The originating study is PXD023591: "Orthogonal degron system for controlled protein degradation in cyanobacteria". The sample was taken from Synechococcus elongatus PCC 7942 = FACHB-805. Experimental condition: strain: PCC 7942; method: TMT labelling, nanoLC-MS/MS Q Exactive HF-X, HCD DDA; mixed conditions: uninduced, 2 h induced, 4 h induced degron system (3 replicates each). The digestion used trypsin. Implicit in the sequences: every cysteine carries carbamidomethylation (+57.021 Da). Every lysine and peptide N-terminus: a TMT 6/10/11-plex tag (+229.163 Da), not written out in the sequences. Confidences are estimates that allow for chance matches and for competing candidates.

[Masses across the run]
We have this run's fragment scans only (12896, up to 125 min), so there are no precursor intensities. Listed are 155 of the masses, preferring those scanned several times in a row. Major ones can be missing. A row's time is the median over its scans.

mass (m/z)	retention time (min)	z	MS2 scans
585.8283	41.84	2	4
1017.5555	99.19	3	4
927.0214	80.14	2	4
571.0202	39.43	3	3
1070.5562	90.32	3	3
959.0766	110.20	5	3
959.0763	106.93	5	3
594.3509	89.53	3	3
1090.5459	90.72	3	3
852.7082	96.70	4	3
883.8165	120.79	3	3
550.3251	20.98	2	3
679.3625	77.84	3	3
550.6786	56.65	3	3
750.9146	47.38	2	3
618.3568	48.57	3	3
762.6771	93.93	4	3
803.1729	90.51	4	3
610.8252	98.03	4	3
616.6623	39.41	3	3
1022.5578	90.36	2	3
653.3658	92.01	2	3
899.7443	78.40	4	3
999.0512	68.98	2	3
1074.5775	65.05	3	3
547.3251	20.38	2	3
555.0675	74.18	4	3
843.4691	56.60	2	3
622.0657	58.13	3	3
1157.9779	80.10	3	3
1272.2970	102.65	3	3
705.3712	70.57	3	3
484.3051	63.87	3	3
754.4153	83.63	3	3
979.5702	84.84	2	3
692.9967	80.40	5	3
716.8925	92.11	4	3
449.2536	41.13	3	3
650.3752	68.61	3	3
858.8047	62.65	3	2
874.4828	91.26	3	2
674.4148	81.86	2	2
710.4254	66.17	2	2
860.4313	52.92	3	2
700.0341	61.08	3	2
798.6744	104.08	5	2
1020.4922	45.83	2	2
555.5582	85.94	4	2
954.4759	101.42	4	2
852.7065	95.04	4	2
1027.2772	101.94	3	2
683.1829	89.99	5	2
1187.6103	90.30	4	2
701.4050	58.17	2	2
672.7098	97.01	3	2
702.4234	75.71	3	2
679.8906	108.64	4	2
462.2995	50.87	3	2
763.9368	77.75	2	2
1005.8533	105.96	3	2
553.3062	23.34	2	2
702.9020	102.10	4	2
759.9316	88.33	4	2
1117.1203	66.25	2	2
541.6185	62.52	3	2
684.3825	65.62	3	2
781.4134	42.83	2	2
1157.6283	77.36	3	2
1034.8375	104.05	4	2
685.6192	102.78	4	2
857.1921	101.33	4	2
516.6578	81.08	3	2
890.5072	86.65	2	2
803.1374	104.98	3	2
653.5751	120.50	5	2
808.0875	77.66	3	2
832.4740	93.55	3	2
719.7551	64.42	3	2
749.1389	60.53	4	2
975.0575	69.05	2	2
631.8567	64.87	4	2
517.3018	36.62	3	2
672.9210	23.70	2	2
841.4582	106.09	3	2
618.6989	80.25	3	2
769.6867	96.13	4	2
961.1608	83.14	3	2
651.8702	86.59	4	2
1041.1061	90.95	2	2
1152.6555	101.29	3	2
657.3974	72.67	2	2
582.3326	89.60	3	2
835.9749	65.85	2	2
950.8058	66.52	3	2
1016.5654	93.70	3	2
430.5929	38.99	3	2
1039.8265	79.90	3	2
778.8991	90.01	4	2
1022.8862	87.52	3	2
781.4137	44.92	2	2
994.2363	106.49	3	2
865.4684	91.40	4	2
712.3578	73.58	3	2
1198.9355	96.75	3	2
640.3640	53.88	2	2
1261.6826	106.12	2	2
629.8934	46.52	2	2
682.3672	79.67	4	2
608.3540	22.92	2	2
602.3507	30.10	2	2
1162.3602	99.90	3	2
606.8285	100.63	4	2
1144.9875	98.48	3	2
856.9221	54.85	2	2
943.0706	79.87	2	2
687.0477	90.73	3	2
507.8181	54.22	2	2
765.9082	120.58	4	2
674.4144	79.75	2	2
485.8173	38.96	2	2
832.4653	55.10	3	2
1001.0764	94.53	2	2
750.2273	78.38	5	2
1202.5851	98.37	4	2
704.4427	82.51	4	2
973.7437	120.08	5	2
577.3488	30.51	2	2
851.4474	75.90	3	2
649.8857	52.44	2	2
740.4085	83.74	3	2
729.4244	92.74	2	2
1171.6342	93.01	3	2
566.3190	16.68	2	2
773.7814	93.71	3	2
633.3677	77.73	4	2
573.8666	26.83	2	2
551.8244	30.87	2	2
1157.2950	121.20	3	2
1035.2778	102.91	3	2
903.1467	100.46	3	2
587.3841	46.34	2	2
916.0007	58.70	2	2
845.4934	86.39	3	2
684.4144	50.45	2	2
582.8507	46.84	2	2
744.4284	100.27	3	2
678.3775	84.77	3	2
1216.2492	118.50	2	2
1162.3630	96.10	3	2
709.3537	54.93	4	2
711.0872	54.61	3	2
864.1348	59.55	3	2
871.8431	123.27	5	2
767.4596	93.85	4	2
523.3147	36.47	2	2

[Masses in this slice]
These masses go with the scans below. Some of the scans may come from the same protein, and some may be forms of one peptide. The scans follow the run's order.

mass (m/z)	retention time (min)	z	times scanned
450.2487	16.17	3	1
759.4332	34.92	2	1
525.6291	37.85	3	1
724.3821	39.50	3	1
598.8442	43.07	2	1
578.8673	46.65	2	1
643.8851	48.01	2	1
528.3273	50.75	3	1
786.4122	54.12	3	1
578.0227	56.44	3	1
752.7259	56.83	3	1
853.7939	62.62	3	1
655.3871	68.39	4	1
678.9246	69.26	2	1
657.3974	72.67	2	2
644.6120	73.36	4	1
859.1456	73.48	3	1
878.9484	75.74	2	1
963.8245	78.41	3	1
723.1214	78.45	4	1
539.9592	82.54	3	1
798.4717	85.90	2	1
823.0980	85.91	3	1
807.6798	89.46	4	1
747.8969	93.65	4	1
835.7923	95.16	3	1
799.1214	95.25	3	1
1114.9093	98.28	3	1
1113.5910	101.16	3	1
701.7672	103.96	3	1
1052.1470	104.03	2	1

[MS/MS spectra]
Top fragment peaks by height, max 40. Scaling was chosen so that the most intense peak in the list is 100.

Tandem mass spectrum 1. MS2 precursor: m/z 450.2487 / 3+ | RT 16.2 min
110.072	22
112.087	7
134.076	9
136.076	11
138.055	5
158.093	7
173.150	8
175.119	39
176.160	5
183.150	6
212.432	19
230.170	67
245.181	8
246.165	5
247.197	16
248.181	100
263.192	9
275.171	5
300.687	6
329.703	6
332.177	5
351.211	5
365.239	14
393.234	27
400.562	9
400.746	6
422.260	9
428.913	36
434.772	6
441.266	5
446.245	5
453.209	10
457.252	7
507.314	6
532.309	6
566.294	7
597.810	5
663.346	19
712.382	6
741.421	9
Likeliest peptide: YRHPLYDR - 0.99
Protein: Isoleucine--tRNA ligase (ileS, Q5N1G1)
Marked peaks: 110.072 = immonium H | 112.087 = immonium R-NH3 | 136.076 = immonium Y | 158.093 = y_1-NH3 | 175.119 = y_1 | 230.170 = intact tag | 275.171 = b_2^2 | 332.177 = y_5^2 | 365.239 = a_1 | 393.234 = b_1 | 453.209 = y_3 | 532.309 = b_2-NH3 | 566.294 = y_4 | 663.346 = y_5

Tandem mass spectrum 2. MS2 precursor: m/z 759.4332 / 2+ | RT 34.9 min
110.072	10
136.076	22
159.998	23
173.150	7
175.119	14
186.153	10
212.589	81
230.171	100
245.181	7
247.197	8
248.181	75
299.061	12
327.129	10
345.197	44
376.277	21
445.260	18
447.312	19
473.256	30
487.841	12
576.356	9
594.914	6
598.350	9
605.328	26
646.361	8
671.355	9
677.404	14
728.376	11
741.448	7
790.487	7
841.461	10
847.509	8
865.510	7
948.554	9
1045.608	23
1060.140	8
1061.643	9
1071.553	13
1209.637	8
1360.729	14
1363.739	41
Likeliest peptide: DQPTGLTEAK - 0.99
Protein: Isoleucine--tRNA ligase (ileS, Q5N1G1)
Marked peaks: 230.171 = intact tag | 345.197 = b_1 | 376.277 = y_1 | 445.260 = a_2 | 447.312 = y_2 | 473.256 = b_2 | 576.356 = y_3 | 671.355 = b_4 | 677.404 = y_4 | 728.376 = b_5 | 790.487 = y_5 | 841.461 = b_6 | 847.509 = y_6 | 948.554 = y_7 | 1045.608 = y_8 | 1071.553 = b_8

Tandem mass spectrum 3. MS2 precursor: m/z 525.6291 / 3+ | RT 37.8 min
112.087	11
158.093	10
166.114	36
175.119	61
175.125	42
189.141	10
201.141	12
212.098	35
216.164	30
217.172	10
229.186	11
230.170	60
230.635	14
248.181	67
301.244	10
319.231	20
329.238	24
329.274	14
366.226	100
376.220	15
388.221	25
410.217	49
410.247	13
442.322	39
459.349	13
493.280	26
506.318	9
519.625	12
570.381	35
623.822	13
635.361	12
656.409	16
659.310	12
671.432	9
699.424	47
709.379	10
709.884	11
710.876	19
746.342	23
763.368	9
Likeliest peptide: VLQELSSEERR - 0.99
Protein: Isoleucine--tRNA ligase (ileS, Q5N1G1)
Marked peaks: 112.087 = immonium R-NH3 | 158.093 = y_1-NH3 | 166.114 = y_2^2 | 175.119 = y_1 | 230.170 = intact tag | 230.635 = y_3^2 | 301.244 = a_1 | 329.238 = b_1 | 442.322 = b_2 | 519.625 = parent-H2O^3 | 570.381 = b_3 | 623.822 = y_10^2 | 659.310 = y_5-NH3 | 671.432 = a_4 | 699.424 = b_4 | 746.342 = y_6-NH3 | 763.368 = y_6

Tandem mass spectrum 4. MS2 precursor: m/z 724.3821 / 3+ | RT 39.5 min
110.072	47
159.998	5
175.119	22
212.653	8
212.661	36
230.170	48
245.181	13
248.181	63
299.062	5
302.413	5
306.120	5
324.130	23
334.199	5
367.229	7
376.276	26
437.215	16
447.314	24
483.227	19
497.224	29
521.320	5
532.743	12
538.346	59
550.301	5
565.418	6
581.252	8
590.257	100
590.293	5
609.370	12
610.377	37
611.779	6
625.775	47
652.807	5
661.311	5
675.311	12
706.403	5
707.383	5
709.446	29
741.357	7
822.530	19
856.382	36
Likeliest peptide: HMNEDHADAVLVYAK - 0.99
Protein: DUF2470 domain-containing protein (Synpcc7942_2403, Q31KI6)
Marked peaks: 110.072 = immonium H | 230.170 = intact tag | 324.130 = internal DHA | 367.229 = b_1 | 376.276 = y_1 | 447.314 = y_2 | 497.224 = b_6^2 | 532.743 = b_7^2 | 581.252 = b_8-H2O^2 | 590.257 = b_8^2 | 610.377 = y_3 | 625.775 = b_9^2 | 675.311 = b_10^2 | 707.383 = y_11-NH3^2 | 709.446 = y_4 | 741.357 = b_4 | 822.530 = y_5 | 856.382 = b_5

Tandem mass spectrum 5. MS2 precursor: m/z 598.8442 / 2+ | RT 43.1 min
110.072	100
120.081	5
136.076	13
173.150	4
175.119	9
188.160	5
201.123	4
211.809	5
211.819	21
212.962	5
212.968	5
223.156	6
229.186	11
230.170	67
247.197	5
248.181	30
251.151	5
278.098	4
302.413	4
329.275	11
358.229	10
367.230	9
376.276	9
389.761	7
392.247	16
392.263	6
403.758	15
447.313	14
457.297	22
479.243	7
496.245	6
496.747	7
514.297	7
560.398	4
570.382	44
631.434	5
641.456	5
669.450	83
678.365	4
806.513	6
Likeliest peptide: QVIVHISGD - 0.99
Protein: YjbQ family protein (Synpcc7942_0078, Q31S59)
Marked peaks: 110.072 = immonium H | 201.123 = internal IS | 223.156 = internal HI-CO | 230.170 = intact tag | 251.151 = internal HI | 278.098 = y_3 | 358.229 = b_1 | 403.758 = b_5^2 | 457.297 = b_2 | 570.382 = b_3 | 641.456 = a_4 | 669.450 = b_4 | 806.513 = b_5

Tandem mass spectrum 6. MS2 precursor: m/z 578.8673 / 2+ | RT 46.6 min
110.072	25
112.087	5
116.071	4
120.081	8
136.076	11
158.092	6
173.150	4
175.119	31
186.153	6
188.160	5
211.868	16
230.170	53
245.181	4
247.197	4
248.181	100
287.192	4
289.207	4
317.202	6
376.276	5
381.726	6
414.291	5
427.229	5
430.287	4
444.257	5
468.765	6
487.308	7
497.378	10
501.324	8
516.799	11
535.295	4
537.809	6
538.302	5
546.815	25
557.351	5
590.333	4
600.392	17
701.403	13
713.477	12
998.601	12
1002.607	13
Likeliest peptide: GLTVIPTAR - 0.99
Protein: Formate-dependent phosphoribosylglycinamide formyltransferase (purT, Q31QP9)
Marked peaks: 112.087 = immonium R-NH3 | 158.092 = y_1-NH3 | 175.119 = y_1 | 230.170 = intact tag | 287.192 = b_1 | 427.229 = y_4-NH3 | 444.257 = y_4 | 501.324 = b_3 | 600.392 = b_4 | 713.477 = b_5

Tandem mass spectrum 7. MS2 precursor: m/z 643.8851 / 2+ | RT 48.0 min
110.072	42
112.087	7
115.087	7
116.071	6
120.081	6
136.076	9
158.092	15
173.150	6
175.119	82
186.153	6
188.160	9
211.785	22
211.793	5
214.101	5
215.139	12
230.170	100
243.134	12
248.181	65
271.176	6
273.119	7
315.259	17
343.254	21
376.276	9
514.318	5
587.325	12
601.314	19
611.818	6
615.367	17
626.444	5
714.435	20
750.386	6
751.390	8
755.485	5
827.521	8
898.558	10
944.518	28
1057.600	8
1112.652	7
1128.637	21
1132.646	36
Likeliest peptide: LGNTVIAVDR - 0.99
Protein: Formate-dependent phosphoribosylglycinamide formyltransferase (purT, Q31QP9)
Marked peaks: 112.087 = immonium R-NH3 | 158.092 = y_1-NH3 | 175.119 = y_1 | 230.170 = intact tag | 273.119 = y_2-NH3 | 315.259 = a_1 | 343.254 = b_1 | 514.318 = b_3 | 615.367 = b_4 | 714.435 = b_5 | 827.521 = b_6 | 898.558 = b_7 | 944.518 = y_9 | 1112.652 = b_9

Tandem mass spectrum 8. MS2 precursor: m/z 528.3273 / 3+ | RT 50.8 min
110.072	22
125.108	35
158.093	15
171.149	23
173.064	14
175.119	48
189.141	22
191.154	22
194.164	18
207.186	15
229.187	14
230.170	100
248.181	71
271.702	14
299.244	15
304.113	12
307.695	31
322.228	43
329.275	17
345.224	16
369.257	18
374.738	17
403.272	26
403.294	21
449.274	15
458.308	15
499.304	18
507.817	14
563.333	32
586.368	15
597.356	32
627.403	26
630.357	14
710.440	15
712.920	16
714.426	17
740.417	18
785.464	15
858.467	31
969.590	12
Likeliest peptide: IRDLAAQQLGLR - 0.99
Protein: Formate-dependent phosphoribosylglycinamide formyltransferase (purT, Q31QP9)
Marked peaks: 158.093 = y_1-NH3 | 175.119 = y_1 | 230.170 = intact tag | 307.695 = b_3^2 | 345.224 = y_3 | 458.308 = y_4 | 499.304 = b_7^2 | 563.333 = b_8^2 | 586.368 = y_5 | 597.356 = b_3-NH3 | 710.440 = b_4-NH3 | 714.426 = y_6 | 785.464 = y_7 | 969.590 = y_9

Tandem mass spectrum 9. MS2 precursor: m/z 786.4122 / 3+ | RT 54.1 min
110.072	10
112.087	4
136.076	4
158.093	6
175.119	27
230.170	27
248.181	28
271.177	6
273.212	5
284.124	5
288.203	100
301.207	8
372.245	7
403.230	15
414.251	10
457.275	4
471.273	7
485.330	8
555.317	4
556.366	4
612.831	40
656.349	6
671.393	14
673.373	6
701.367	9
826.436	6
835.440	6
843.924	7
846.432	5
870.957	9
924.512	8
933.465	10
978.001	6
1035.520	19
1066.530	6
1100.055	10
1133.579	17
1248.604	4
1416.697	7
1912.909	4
Likeliest peptide: AALADRNPADSLSGTAVDDLR - 0.99
Protein: Isoleucine--tRNA ligase (ileS, Q5N1G1)
Marked peaks: 112.087 = immonium R-NH3 | 158.093 = y_1-NH3 | 175.119 = y_1 | 230.170 = intact tag | 271.177 = y_2-NH3 | 273.212 = a_1 | 284.124 = internal PAD | 288.203 = y_2 | 301.207 = b_1 | 372.245 = b_2 | 403.230 = y_3 | 414.251 = b_6^2 | 471.273 = b_7^2 | 485.330 = b_3 | 555.317 = b_9^2 | 556.366 = b_4 | 612.831 = b_10^2 | 656.349 = b_11^2 | 671.393 = b_5 | 826.436 = b_15-H2O^2 | 835.440 = b_15^2 | 843.924 = y_16^2 | 846.432 = y_8 | 870.957 = b_16^2 | 924.512 = b_7-NH3 | 933.465 = y_9 | 978.001 = b_18^2 | 1035.520 = b_19^2 | 1133.579 = y_11 | 1248.604 = y_12 | 1416.697 = y_14

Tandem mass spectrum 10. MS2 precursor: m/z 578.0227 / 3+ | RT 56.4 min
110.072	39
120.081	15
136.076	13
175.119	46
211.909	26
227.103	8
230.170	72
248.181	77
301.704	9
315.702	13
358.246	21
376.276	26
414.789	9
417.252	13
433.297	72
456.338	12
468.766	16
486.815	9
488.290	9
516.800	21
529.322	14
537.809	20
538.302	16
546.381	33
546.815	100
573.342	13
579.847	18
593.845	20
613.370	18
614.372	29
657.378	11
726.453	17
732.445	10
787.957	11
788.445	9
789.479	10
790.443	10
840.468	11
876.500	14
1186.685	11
Likeliest peptide: RLMLLGSGELGK - 0.99
Protein: Formate-dependent phosphoribosylglycinamide formyltransferase (purT, Q31QP9)
Marked peaks: 230.170 = intact tag | 315.702 = b_3^2 | 376.276 = y_1 | 433.297 = y_2 | 529.322 = b_8^2 | 546.381 = y_3 | 593.845 = b_9^2 | 613.370 = b_3-NH3 | 726.453 = b_4-NH3 | 732.445 = y_5 | 876.500 = y_7 | 1186.685 = b_9

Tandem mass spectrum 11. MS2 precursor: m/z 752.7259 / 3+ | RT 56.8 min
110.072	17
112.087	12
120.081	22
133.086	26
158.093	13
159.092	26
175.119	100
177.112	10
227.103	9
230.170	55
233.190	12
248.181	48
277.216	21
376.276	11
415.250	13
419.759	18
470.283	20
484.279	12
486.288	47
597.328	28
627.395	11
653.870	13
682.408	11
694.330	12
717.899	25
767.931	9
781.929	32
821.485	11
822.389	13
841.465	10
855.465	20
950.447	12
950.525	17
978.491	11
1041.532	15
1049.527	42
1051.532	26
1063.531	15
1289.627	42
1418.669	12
Likeliest peptide: ANAPVREPEIQQFWADR - 0.99
Protein: Isoleucine--tRNA ligase (ileS, Q5N1G1)
Marked peaks: 112.087 = immonium R-NH3 | 120.081 = immonium F | 158.093 = y_1-NH3 | 159.092 = immonium W | 175.119 = y_1 | 227.103 = internal EP | 230.170 = intact tag | 415.250 = b_2 | 419.759 = b_6^2 | 484.279 = b_7^2 | 486.288 = b_3 | 597.328 = b_9^2 | 653.870 = b_10^2 | 682.408 = b_5 | 694.330 = y_5 | 717.899 = b_11^2 | 781.929 = b_12^2 | 821.485 = b_6-NH3 | 822.389 = y_6 | 855.465 = b_13^2 | 950.447 = y_7 | 950.525 = b_7-NH3 | 978.491 = y_16^2 | 1041.532 = b_16^2 | 1063.531 = y_8 | 1289.627 = y_10 | 1418.669 = y_11

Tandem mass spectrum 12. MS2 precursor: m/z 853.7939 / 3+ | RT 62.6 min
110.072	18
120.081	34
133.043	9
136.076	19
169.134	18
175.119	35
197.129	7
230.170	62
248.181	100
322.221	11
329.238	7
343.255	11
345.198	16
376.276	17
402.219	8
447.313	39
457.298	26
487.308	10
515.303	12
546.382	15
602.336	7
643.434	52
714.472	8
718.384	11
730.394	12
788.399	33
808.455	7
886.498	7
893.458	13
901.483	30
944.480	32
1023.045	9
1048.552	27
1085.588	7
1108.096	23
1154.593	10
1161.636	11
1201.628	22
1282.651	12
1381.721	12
Likeliest peptide: DGLSGELFIVQARPETVQSQR - 0.99
Protein: Phosphoenolpyruvate synthase (Synpcc7942_0781, Q31Q56)
Marked peaks: 120.081 = immonium F | 175.119 = y_1 | 230.170 = intact tag | 345.198 = b_1 | 402.219 = b_2 | 487.308 = a_3 | 515.303 = b_3 | 602.336 = b_4 | 718.384 = y_6 | 788.399 = b_6 | 808.455 = b_13^2 | 886.498 = y_15^2 | 901.483 = b_7 | 944.480 = y_8 | 1023.045 = y_18^2 | 1048.552 = b_8 | 1085.588 = b_18^2 | 1108.096 = y_20^2 | 1154.593 = y_10-NH3 | 1161.636 = b_9 | 1282.651 = y_11-NH3 | 1381.721 = y_12-NH3

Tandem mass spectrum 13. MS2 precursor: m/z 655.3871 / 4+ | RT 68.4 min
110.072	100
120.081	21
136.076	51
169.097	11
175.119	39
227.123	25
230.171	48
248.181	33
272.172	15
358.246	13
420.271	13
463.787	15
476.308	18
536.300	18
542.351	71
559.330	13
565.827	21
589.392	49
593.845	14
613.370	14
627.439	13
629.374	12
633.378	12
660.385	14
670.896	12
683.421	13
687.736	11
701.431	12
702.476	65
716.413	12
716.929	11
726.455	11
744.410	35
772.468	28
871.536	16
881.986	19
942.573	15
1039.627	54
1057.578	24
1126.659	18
Likeliest peptide: RLMLLGSGELGKEFAIAAQR - 0.90
Protein: Formate-dependent phosphoribosylglycinamide formyltransferase (purT, Q31QP9)
Marked peaks: 120.081 = immonium F | 175.119 = y_1 | 230.171 = intact tag | 420.271 = b_5-NH3^2 | 593.845 = b_9^2 | 613.370 = b_3-NH3 | 629.374 = y_6 | 660.385 = y_10^2 | 687.736 = b_15^3 | 716.929 = y_11^2 | 726.455 = b_4-NH3 | 881.986 = y_15^2 | 1039.627 = b_8-H2O
Probably co-isolated: VFLLHSPAVASVQVLR, charge 3, m/z 655.73; its peaks: 476.308 = b_2 | 589.392 = b_3 | 701.431 = y_6 | 702.476 = b_4 | 772.468 = y_7 | 871.536 = y_8 | 942.573 = y_9 | 1126.659 = y_11

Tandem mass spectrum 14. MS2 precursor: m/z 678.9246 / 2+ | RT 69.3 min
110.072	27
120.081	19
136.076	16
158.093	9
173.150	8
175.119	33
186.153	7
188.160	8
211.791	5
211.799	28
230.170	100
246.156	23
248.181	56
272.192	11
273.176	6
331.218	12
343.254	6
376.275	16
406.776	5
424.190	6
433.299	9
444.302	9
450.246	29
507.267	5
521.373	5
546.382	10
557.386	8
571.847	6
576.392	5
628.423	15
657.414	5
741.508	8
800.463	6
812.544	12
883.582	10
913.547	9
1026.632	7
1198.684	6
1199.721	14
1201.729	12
Likeliest peptide: TLLAIAAVEAR - 0.99
Protein: Phosphoenolpyruvate synthase (Synpcc7942_0781, Q31Q56)
Marked peaks: 158.093 = y_1-NH3 | 175.119 = y_1 | 230.170 = intact tag | 246.156 = y_2 | 331.218 = b_1 | 444.302 = b_2 | 557.386 = b_3 | 628.423 = b_4 | 741.508 = b_5 | 800.463 = y_8 | 812.544 = b_6 | 883.582 = b_7 | 913.547 = y_9 | 1026.632 = y_10

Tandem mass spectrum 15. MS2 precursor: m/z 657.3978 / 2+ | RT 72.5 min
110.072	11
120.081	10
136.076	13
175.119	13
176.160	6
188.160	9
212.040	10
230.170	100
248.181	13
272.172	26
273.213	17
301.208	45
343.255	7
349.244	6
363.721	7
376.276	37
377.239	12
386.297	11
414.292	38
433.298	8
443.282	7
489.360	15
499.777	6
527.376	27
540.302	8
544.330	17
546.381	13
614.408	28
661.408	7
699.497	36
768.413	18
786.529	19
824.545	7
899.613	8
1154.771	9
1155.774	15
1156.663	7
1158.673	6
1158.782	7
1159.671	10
Likeliest peptide: FYLDLGK - 0.50; alternatively FYLDIGK - 0.50
These differ only by I and L, which have the same mass.
Protein: Isoleucine--tRNA ligase (ileS, Q5N1G1)
Marked peaks (best match): 120.081 = immonium F | 136.076 = immonium Y | 230.170 = intact tag | 349.244 = a_1 | 376.276 = y_1 | 377.239 = b_1 | 433.298 = y_2 | 540.302 = b_2 | 546.381 = y_3 | 661.408 = y_4 | 768.413 = b_4
Probably co-isolated: ALLSPLLK, charge 2, m/z 656.95; its peaks: 414.292 = b_2 | 489.360 = y_2 | 527.376 = b_3 | 614.408 = b_4 | 699.497 = y_4 | 786.529 = y_5 | 824.545 = b_6 | 899.613 = y_6

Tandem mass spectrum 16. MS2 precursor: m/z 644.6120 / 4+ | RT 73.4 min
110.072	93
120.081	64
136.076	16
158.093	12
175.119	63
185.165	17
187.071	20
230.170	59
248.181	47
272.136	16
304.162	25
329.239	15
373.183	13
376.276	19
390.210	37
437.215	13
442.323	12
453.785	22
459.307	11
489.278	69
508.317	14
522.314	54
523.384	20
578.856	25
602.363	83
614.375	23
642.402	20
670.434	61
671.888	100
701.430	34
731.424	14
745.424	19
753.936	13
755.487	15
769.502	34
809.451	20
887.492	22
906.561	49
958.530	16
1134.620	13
Likeliest peptide: VILDVHHIADFQAGEVLVTNR - 0.99
Protein: Phosphoenolpyruvate synthase (Synpcc7942_0781, Q31Q56)
Marked peaks: 110.072 = immonium H | 120.081 = immonium F | 158.093 = y_1-NH3 | 175.119 = y_1 | 187.071 = internal AD | 230.170 = intact tag | 272.136 = y_2-NH3 | 329.239 = b_1 | 373.183 = y_3-NH3 | 390.210 = y_3 | 437.215 = internal HIAD | 442.323 = b_2 | 453.785 = b_6^2 | 489.278 = y_4 | 522.314 = b_7^2 | 578.856 = b_8^2 | 602.363 = y_5 | 614.375 = b_9^2 | 670.434 = b_4 | 671.888 = b_10^2 | 701.430 = y_6 | 745.424 = b_11^2 | 769.502 = b_5 | 809.451 = b_12^2 | 887.492 = y_8 | 906.561 = b_6 | 958.530 = y_9

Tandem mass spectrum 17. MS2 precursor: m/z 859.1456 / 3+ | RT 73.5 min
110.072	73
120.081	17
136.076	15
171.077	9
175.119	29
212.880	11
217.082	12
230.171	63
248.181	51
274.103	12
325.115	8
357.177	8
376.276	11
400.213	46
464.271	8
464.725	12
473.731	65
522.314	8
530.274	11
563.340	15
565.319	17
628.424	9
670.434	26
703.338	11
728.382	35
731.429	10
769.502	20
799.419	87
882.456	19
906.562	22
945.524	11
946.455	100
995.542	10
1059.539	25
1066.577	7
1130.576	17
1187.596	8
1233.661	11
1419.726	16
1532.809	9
The same neutral mass as scan 16, at another charge and at about the same time. Shared peaks include that scan's b_4, b_5, b_6, b_7^2 and y_1.
Likeliest peptide: VILDVHHIADFQAGEVLVTNR - 0.90
Protein: Phosphoenolpyruvate synthase (Synpcc7942_0781, Q31Q56)
Marked peaks: 110.072 = immonium H | 120.081 = immonium F | 175.119 = y_1 | 230.171 = intact tag | 357.177 = internal AGEV | 522.314 = b_7^2 | 670.434 = b_4 | 769.502 = b_5 | 906.562 = b_6 | 1233.661 = y_11 | 1419.726 = y_13 | 1532.809 = y_14

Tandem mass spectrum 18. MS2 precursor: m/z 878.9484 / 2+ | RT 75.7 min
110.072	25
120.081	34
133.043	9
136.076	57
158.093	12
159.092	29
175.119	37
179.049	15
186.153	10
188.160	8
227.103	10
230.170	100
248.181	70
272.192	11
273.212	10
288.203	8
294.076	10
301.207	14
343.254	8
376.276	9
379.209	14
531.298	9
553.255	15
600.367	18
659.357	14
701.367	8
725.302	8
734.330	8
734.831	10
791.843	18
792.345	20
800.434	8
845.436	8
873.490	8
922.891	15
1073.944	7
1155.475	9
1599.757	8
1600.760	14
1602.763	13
Likeliest peptide: ATEQWFASVEGFR - 0.99
Protein: Isoleucine--tRNA ligase (ileS, Q5N1G1)
Marked peaks: 120.081 = immonium F | 158.093 = y_1-NH3 | 159.092 = immonium W | 175.119 = y_1 | 230.170 = intact tag | 273.212 = a_1 | 301.207 = b_1 | 379.209 = y_3 | 531.298 = b_3 | 659.357 = b_4 | 845.436 = b_5

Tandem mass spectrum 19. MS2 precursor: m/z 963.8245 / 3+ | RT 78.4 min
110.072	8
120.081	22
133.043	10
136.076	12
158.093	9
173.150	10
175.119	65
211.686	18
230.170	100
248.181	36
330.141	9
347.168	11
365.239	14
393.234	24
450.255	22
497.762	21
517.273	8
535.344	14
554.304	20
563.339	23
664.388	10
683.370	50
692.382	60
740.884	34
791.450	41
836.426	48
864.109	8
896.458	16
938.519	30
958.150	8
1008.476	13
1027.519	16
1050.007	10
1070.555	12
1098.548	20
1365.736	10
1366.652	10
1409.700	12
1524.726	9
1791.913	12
Likeliest peptide: YGLEVFCPVDDKGDFTAAVGDR - 0.99
Protein: Isoleucine--tRNA ligase (ileS, Q5N1G1)
Marked peaks: 120.081 = immonium F | 133.043 = immonium C(cam) | 136.076 = immonium Y | 158.093 = y_1-NH3 | 175.119 = y_1 | 230.170 = intact tag | 330.141 = y_3-NH3 | 347.168 = y_3 | 365.239 = a_1 | 393.234 = b_1 | 450.255 = b_2 | 517.273 = y_5 | 535.344 = a_3 | 563.339 = b_3 | 664.388 = a_4 | 683.370 = y_11^2 | 692.382 = b_4 | 740.884 = y_12^2 | 791.450 = b_5 | 836.426 = y_8 | 896.458 = y_15^2 | 938.519 = b_6 | 958.150 = parent-NH3^3 | 1008.476 = y_10 | 1027.519 = b_14^2 | 1050.007 = y_17^2 | 1070.555 = a_7 | 1098.548 = b_7 | 1365.736 = y_11 | 1409.700 = b_10 | 1524.726 = b_11 | 1791.913 = y_15

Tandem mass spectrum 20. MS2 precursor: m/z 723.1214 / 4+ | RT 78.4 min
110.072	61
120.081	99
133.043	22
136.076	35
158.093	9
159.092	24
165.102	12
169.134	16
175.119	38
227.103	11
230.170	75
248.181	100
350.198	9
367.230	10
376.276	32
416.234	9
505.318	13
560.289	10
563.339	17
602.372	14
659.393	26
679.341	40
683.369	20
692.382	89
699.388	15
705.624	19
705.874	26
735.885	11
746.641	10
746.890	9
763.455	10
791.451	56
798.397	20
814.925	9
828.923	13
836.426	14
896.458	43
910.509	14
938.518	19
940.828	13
The same neutral mass as scan 19, in a different charge state and at about the same time. Shared peaks include scan 19's b_3, b_4, b_5, b_6, y_1, y_8, y_11^2 and y_15^2.
Likeliest peptide: YGLEVFCPVDDKGDFTAAVGDR - 0.90
Protein: Isoleucine--tRNA ligase (ileS, Q5N1G1)
Marked peaks: 120.081 = immonium F | 133.043 = immonium C(cam) | 136.076 = immonium Y | 158.093 = y_1-NH3 | 175.119 = y_1 | 230.170 = intact tag | 563.339 = b_3 | 683.369 = y_11^2 | 692.382 = b_4 | 763.455 = a_5 | 791.451 = b_5 | 798.397 = y_13^2 | 836.426 = y_8 | 896.458 = y_15^2 | 938.518 = b_6

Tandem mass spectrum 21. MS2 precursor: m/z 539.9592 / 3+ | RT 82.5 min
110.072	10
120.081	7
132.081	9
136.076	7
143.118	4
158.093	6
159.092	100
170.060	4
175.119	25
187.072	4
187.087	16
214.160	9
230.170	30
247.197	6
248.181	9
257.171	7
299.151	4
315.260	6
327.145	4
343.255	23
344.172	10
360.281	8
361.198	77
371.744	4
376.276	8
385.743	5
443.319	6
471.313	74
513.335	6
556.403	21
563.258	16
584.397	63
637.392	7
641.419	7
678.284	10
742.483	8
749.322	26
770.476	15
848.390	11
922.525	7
Likeliest peptide: LQLWVADSDWR - 0.99
Protein: Isoleucine--tRNA ligase (ileS, Q5N1G1)
Marked peaks: 158.093 = y_1-NH3 | 159.092 = immonium W | 175.119 = y_1 | 187.072 = internal AD | 230.170 = intact tag | 315.260 = a_1 | 343.255 = b_1 | 344.172 = y_2-NH3 | 361.198 = y_2 | 443.319 = a_2 | 471.313 = b_2 | 556.403 = a_3 | 563.258 = y_4 | 584.397 = b_3 | 678.284 = y_5 | 742.483 = a_4 | 749.322 = y_6 | 770.476 = b_4 | 848.390 = y_7

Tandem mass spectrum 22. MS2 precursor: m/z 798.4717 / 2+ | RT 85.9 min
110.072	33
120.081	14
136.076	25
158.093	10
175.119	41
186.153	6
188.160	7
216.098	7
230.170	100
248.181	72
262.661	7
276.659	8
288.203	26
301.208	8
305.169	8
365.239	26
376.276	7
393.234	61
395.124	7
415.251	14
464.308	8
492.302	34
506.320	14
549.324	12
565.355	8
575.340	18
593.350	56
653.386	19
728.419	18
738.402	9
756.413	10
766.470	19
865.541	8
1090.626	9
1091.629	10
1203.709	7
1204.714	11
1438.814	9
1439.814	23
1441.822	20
Likeliest peptide: YLFLVSQVELR - 0.99
Protein: Isoleucine--tRNA ligase (ileS, Q5N1G1)
Marked peaks: 120.081 = immonium F | 136.076 = immonium Y | 158.093 = y_1-NH3 | 175.119 = y_1 | 216.098 = internal SQ | 230.170 = intact tag | 288.203 = y_2 | 365.239 = a_1 | 393.234 = b_1 | 506.320 = b_2 | 593.350 = y_10-H2O^2 | 653.386 = b_3 | 766.470 = b_4 | 865.541 = b_5 | 1090.626 = y_9 | 1091.629 = y_9 isotope | 1203.709 = y_10

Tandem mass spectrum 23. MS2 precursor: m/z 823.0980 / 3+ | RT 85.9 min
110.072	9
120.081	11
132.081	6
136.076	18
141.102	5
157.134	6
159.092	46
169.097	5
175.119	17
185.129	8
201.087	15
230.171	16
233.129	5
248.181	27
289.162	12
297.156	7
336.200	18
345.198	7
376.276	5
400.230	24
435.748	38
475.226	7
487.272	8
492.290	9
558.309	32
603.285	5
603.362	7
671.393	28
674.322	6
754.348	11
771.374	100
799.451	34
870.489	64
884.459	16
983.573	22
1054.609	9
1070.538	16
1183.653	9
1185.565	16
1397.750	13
Likeliest peptide: EQALQAIAEVDWIPAQGENR - 0.99
Protein: Isoleucine--tRNA ligase (ileS, Q5N1G1)
Marked peaks: 141.102 = internal PA-CO | 157.134 = internal AL-CO | 159.092 = immonium W | 169.097 = internal PA | 175.119 = y_1 | 185.129 = internal AL | 201.087 = internal AE | 230.171 = intact tag | 289.162 = y_2 | 297.156 = internal PAQ | 475.226 = y_4 | 487.272 = b_2 | 558.309 = b_3 | 603.285 = y_5 | 671.393 = b_4 | 674.322 = y_6 | 754.348 = y_7-NH3 | 771.374 = y_7 | 799.451 = b_5 | 870.489 = b_6 | 884.459 = y_8 | 983.573 = b_7 | 1054.609 = b_8 | 1070.538 = y_9 | 1183.653 = b_9 | 1185.565 = y_10 | 1397.750 = b_11

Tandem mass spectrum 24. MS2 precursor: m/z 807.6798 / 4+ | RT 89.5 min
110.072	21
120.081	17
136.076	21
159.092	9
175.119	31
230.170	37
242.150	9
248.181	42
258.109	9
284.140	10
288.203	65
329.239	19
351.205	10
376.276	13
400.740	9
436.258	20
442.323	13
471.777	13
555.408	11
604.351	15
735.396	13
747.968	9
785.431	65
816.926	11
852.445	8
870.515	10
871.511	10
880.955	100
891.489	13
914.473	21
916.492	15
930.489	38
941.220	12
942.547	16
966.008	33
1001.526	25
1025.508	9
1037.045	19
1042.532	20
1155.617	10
Likeliest peptide: VILAEDSGDRPSYAGVAAALQEPWVDLR - 0.99
Protein: Formate-dependent phosphoribosylglycinamide formyltransferase (purT, Q31QP9)
Marked peaks: 136.076 = immonium Y | 159.092 = immonium W | 175.119 = y_1 | 230.170 = intact tag | 242.150 = internal LQ | 258.109 = internal QE | 284.140 = internal PW | 288.203 = y_2 | 329.239 = b_1 | 442.323 = b_2 | 555.408 = b_3 | 735.396 = b_12^2 | 785.431 = y_6 | 816.926 = b_13^2 | 852.445 = b_14^2 | 870.515 = b_6 | 880.955 = b_15^2 | 914.473 = y_7 | 930.489 = b_16^2 | 966.008 = b_17^2 | 1001.526 = b_18^2 | 1025.508 = y_8-NH3 | 1037.045 = b_19^2 | 1042.532 = y_8 | 1155.617 = y_9
Probably co-isolated: TTTAPVAALAEQFGVSVSTVSR, charge 3, m/z 807.78; its peaks: 604.351 = b_4 | 871.511 = b_7 | 891.489 = y_9 | 942.547 = b_8

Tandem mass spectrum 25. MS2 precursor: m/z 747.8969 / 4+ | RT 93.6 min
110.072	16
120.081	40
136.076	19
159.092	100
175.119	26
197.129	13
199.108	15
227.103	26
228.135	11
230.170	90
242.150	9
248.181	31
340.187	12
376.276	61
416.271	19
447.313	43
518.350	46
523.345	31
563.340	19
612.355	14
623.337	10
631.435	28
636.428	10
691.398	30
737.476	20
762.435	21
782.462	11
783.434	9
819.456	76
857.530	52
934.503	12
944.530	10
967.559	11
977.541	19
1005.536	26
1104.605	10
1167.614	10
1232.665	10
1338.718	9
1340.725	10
Likeliest peptide: SVFQAGWVQLQDDWNQPELAAK - 0.99
Protein: Isoleucine--tRNA ligase (ileS, Q5N1G1)
Marked peaks: 120.081 = immonium F | 159.092 = immonium W | 199.108 = internal PE-CO | 227.103 = internal PE | 228.135 = internal VQ | 230.170 = intact tag | 242.150 = internal QL | 340.187 = internal PEL | 376.276 = y_1 | 416.271 = b_2 | 447.313 = y_2 | 518.350 = y_3 | 563.340 = b_3 | 631.435 = y_4 | 691.398 = b_4 | 762.435 = b_5 | 819.456 = b_6 | 857.530 = y_6 | 977.541 = a_7 | 1005.536 = b_7 | 1104.605 = b_8 | 1232.665 = b_9

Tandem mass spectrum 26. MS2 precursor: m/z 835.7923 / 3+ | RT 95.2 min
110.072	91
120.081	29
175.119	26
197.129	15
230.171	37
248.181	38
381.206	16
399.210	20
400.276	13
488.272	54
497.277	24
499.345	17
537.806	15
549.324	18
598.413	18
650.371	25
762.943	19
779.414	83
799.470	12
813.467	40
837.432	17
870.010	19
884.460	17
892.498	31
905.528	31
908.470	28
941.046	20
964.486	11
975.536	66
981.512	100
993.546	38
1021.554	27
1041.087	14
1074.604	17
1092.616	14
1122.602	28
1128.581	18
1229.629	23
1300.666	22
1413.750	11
Likeliest peptide: TFATELTVLATFPGSVLEHSR - 0.99
Protein: Isoleucine--tRNA ligase (ileS, Q5N1G1)
Marked peaks: 110.072 = immonium H | 120.081 = immonium F | 175.119 = y_1 | 230.171 = intact tag | 399.210 = y_3 | 549.324 = b_3 | 650.371 = b_4 | 779.414 = b_5 | 884.460 = y_8 | 892.498 = b_6 | 964.486 = y_9-NH3 | 975.536 = b_7-H2O | 981.512 = y_9 | 993.546 = b_7 | 1074.604 = b_8-H2O | 1092.616 = b_8 | 1122.602 = b_19^2 | 1128.581 = y_10 | 1229.629 = y_11 | 1300.666 = y_12 | 1413.750 = y_13

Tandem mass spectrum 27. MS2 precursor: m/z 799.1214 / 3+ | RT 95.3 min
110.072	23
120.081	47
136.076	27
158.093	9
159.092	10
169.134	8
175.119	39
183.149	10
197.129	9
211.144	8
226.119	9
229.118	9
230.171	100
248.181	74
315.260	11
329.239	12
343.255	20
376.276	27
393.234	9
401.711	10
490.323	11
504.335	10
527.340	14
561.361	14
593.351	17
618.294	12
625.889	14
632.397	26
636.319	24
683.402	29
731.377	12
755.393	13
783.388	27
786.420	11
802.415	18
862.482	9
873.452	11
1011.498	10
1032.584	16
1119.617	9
Likeliest peptide: LFAAPWDDRLAALLGPVGQR - 0.90
Protein: Permease (Synpcc7942_1113, Q31P76)
Marked peaks: 120.081 = immonium F | 158.093 = y_1-NH3 | 159.092 = immonium W | 175.119 = y_1 | 230.171 = intact tag | 315.260 = a_1 | 343.255 = b_1 | 490.323 = b_2 | 561.361 = b_3 | 625.889 = y_12^2 | 632.397 = b_4 | 683.402 = y_13^2

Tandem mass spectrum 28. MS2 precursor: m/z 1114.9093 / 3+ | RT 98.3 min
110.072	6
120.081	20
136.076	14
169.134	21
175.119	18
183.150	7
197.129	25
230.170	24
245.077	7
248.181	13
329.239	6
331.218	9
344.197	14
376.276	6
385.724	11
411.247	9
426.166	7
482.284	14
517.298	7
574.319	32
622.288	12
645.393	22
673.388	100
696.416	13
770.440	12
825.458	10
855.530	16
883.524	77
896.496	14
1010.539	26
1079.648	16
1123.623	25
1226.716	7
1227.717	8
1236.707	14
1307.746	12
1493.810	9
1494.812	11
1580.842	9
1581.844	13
Likeliest peptide: TWGVPIPVFYDEESGEALLNAETIAHVR - 0.99
Protein: Isoleucine--tRNA ligase (ileS, Q5N1G1)
Marked peaks: 110.072 = immonium H | 120.081 = immonium F | 136.076 = immonium Y | 169.134 = internal VP-CO | 175.119 = y_1 | 197.129 = internal VP | 230.170 = intact tag | 245.077 = internal DE | 331.218 = b_1 | 344.197 = internal PVF | 411.247 = y_3 | 426.166 = internal FYD | 482.284 = y_4 | 517.298 = b_2 | 574.319 = b_3 | 622.288 = internal PVFYD | 645.393 = a_4 | 673.388 = b_4 | 696.416 = y_6 | 770.440 = b_5 | 825.458 = y_7 | 855.530 = a_6 | 883.524 = b_6 | 896.496 = y_8 | 1010.539 = y_9 | 1079.648 = b_8 | 1123.623 = y_10 | 1226.716 = b_9 | 1227.717 = b_9 isotope | 1236.707 = y_11 | 1307.746 = y_12 | 1493.810 = y_14 | 1494.812 = y_14 isotope | 1580.842 = y_15 | 1581.844 = y_15 isotope

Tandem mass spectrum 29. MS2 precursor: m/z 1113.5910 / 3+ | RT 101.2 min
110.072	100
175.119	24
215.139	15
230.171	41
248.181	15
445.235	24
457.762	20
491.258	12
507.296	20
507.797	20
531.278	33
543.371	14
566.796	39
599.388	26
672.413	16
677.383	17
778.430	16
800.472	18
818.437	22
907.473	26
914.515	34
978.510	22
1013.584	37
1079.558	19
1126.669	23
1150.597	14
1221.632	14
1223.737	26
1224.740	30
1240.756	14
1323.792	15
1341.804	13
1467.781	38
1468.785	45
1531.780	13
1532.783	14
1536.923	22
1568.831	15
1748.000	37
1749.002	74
Likeliest peptide: VYGGATEATAATLTGITPAAM[+15.9949]VLDVVEATGSR - 0.90
Protein: DUF2470 domain-containing protein (Synpcc7942_2403, Q31KI6)
Marked peaks: 175.119 = y_1 | 230.171 = intact tag | 491.258 = y_5 | 677.383 = b_5 | 778.430 = b_6 | 818.437 = y_8 | 907.473 = b_7 | 978.510 = b_8 | 1079.558 = b_9 | 1150.597 = b_10 | 1221.632 = b_11 | 1467.781 = y_15-CH4SO | 1468.785 = y_15-CH4SO isotope | 1531.780 = y_15 | 1532.783 = y_15 isotope | 1568.831 = y_16-CH4SO
Probably co-isolated: LTVEQNVILTHIPDAQLPTLLAEPLLTR, charge 3, m/z 1113.32; its peaks: 543.371 = b_3 | 599.388 = y_5 | 672.413 = b_4 | 800.472 = b_5 | 914.515 = b_6 | 1013.584 = b_7 | 1126.669 = b_8 | 1223.737 = y_11 | 1748.000 = y_16

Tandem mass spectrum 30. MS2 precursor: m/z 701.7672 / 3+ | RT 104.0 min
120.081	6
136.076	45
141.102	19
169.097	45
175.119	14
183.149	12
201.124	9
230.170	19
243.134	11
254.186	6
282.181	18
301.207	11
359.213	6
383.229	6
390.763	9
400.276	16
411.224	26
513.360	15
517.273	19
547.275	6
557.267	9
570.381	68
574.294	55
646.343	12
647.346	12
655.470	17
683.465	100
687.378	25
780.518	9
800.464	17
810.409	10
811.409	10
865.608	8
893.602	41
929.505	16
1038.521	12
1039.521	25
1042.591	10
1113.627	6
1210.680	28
Likeliest peptide: AVLGLPIPAIELLGPSASR - 0.99
Protein: Formate-dependent phosphoribosylglycinamide formyltransferase (purT, Q31QP9)
Marked peaks: 141.102 = internal PA-CO | 169.097 = internal PA | 175.119 = y_1 | 230.170 = intact tag | 243.134 = internal IE | 282.181 = internal IPA | 301.207 = b_1 | 400.276 = b_2 | 411.224 = internal PAIE | 513.360 = b_3 | 517.273 = y_5 | 557.267 = y_6-NH3 | 570.381 = b_4 | 574.294 = y_6 | 655.470 = a_5 | 683.465 = b_5 | 687.378 = y_7 | 780.518 = b_6 | 800.464 = y_8 | 865.608 = a_7 | 893.602 = b_7 | 929.505 = y_9 | 1042.591 = y_10 | 1113.627 = y_11 | 1210.680 = y_12

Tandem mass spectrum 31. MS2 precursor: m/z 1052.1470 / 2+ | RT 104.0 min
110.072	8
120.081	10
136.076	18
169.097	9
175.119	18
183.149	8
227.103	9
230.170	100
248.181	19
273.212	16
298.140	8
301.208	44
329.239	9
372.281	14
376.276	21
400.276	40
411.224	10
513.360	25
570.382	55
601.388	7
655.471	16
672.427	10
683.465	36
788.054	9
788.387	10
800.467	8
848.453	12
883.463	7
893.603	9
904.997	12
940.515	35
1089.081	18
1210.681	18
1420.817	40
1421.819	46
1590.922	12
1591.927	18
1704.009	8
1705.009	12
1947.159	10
Same neutral mass as scan 30, at another charge and at about the same time. Shared peaks include scan 30's b_2, b_3, b_4, b_5, b_7, y_1, y_8 and y_12.
Likeliest peptide: AVLGLPIPAIELLGPSASR - 0.90
Protein: Formate-dependent phosphoribosylglycinamide formyltransferase (purT, Q31QP9)
Marked peaks: 169.097 = internal PA | 175.119 = y_1 | 230.170 = intact tag | 273.212 = a_1 | 301.208 = b_1 | 372.281 = a_2 | 400.276 = b_2 | 411.224 = internal PAIE | 513.360 = b_3 | 570.382 = b_4 | 655.471 = a_5 | 683.465 = b_5 | 800.467 = y_8 | 893.603 = b_7 | 1210.681 = y_12 | 1420.817 = y_14 | 1421.819 = y_14 isotope | 1590.922 = y_16 | 1591.927 = y_16 isotope | 1704.009 = y_17 | 1705.009 = y_17 isotope

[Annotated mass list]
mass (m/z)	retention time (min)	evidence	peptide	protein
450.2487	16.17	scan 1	YRHPLYDR	ileS
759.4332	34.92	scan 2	DQPTGLTEAK	ileS
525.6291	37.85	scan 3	VLQELSSEERR	ileS
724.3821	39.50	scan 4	HMNEDHADAVLVYAK	DUF2470 domain-containing protein (Q31KI6)
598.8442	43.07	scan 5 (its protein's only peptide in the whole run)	QVIVHISGD	YjbQ family protein (Q31S59) (rests on one peptide)
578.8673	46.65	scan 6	GLTVIPTAR	purT
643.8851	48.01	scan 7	LGNTVIAVDR	purT
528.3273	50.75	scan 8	IRDLAAQQLGLR	purT
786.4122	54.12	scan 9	AALADRNPADSLSGTAVDDLR	ileS
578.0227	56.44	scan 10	RLMLLGSGELGK	purT
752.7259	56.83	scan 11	ANAPVREPEIQQFWADR	ileS
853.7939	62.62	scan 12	DGLSGELFIVQARPETVQSQR	Phosphoenolpyruvate synthase (Q31Q56)
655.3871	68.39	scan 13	RLMLLGSGELGKEFAIAAQR	purT
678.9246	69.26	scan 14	TLLAIAAVEAR	Phosphoenolpyruvate synthase (Q31Q56)
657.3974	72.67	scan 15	FYLDLGK (I or L uncertain)	ileS
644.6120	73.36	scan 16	VILDVHHIADFQAGEVLVTNR	Phosphoenolpyruvate synthase (Q31Q56)
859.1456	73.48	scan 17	VILDVHHIADFQAGEVLVTNR	Phosphoenolpyruvate synthase (Q31Q56)
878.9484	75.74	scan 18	ATEQWFASVEGFR	ileS
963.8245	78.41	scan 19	YGLEVFCPVDDKGDFTAAVGDR	ileS
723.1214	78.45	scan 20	YGLEVFCPVDDKGDFTAAVGDR	ileS
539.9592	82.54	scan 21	LQLWVADSDWR	ileS
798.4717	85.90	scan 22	YLFLVSQVELR	ileS
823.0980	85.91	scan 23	EQALQAIAEVDWIPAQGENR	ileS
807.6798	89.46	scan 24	VILAEDSGDRPSYAGVAAALQEPWVDLR	purT
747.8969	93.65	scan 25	SVFQAGWVQLQDDWNQPELAAK	ileS
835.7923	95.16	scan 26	TFATELTVLATFPGSVLEHSR	ileS
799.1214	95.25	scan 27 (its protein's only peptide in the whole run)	LFAAPWDDRLAALLGPVGQR	Permease (Q31P76) (rests on one peptide)
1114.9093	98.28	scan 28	TWGVPIPVFYDEESGEALLNAETIAHVR	ileS
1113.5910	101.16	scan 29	VYGGATEATAATLTGITPAAM[+15.9949]VLDVVEATGSR	DUF2470 domain-containing protein (Q31KI6)
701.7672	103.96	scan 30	AVLGLPIPAIELLGPSASR	purT
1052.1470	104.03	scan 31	AVLGLPIPAIELLGPSASR	purT

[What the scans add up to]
- Scans 1, 2, 3, 9, 11, 15, 18, 19, 20, 21, 22, 23, 25, 26 and 28: 14 peptides of Isoleucine--tRNA ligase (ileS, Q5N1G1). These scans cover residues 22-38, 108-118, 286-314, 351-372, 420-452, 470-497, 738-744, 798-819 and 851-903 of its 954 residues.
- Scans 4 and 29: 2 peptides of DUF2470 domain-containing protein (Synpcc7942_2403, Q31KI6). These scans cover residues 16-62 of its 94 residues.
- Scans 6, 7, 8, 10, 13, 24, 30 and 31: 7 peptides of Formate-dependent phosphoribosylglycinamide formyltransferase (purT, Q31QP9). These scans cover residues 10-39, 94-102, 113-124 and 303-349 of its 391 residues.
- Scans 12, 14, 16 and 17: 3 peptides of Phosphoenolpyruvate synthase (Synpcc7942_0781, Q31Q56). These scans cover residues 360-380, 414-434 and 822-832 of its 838 residues.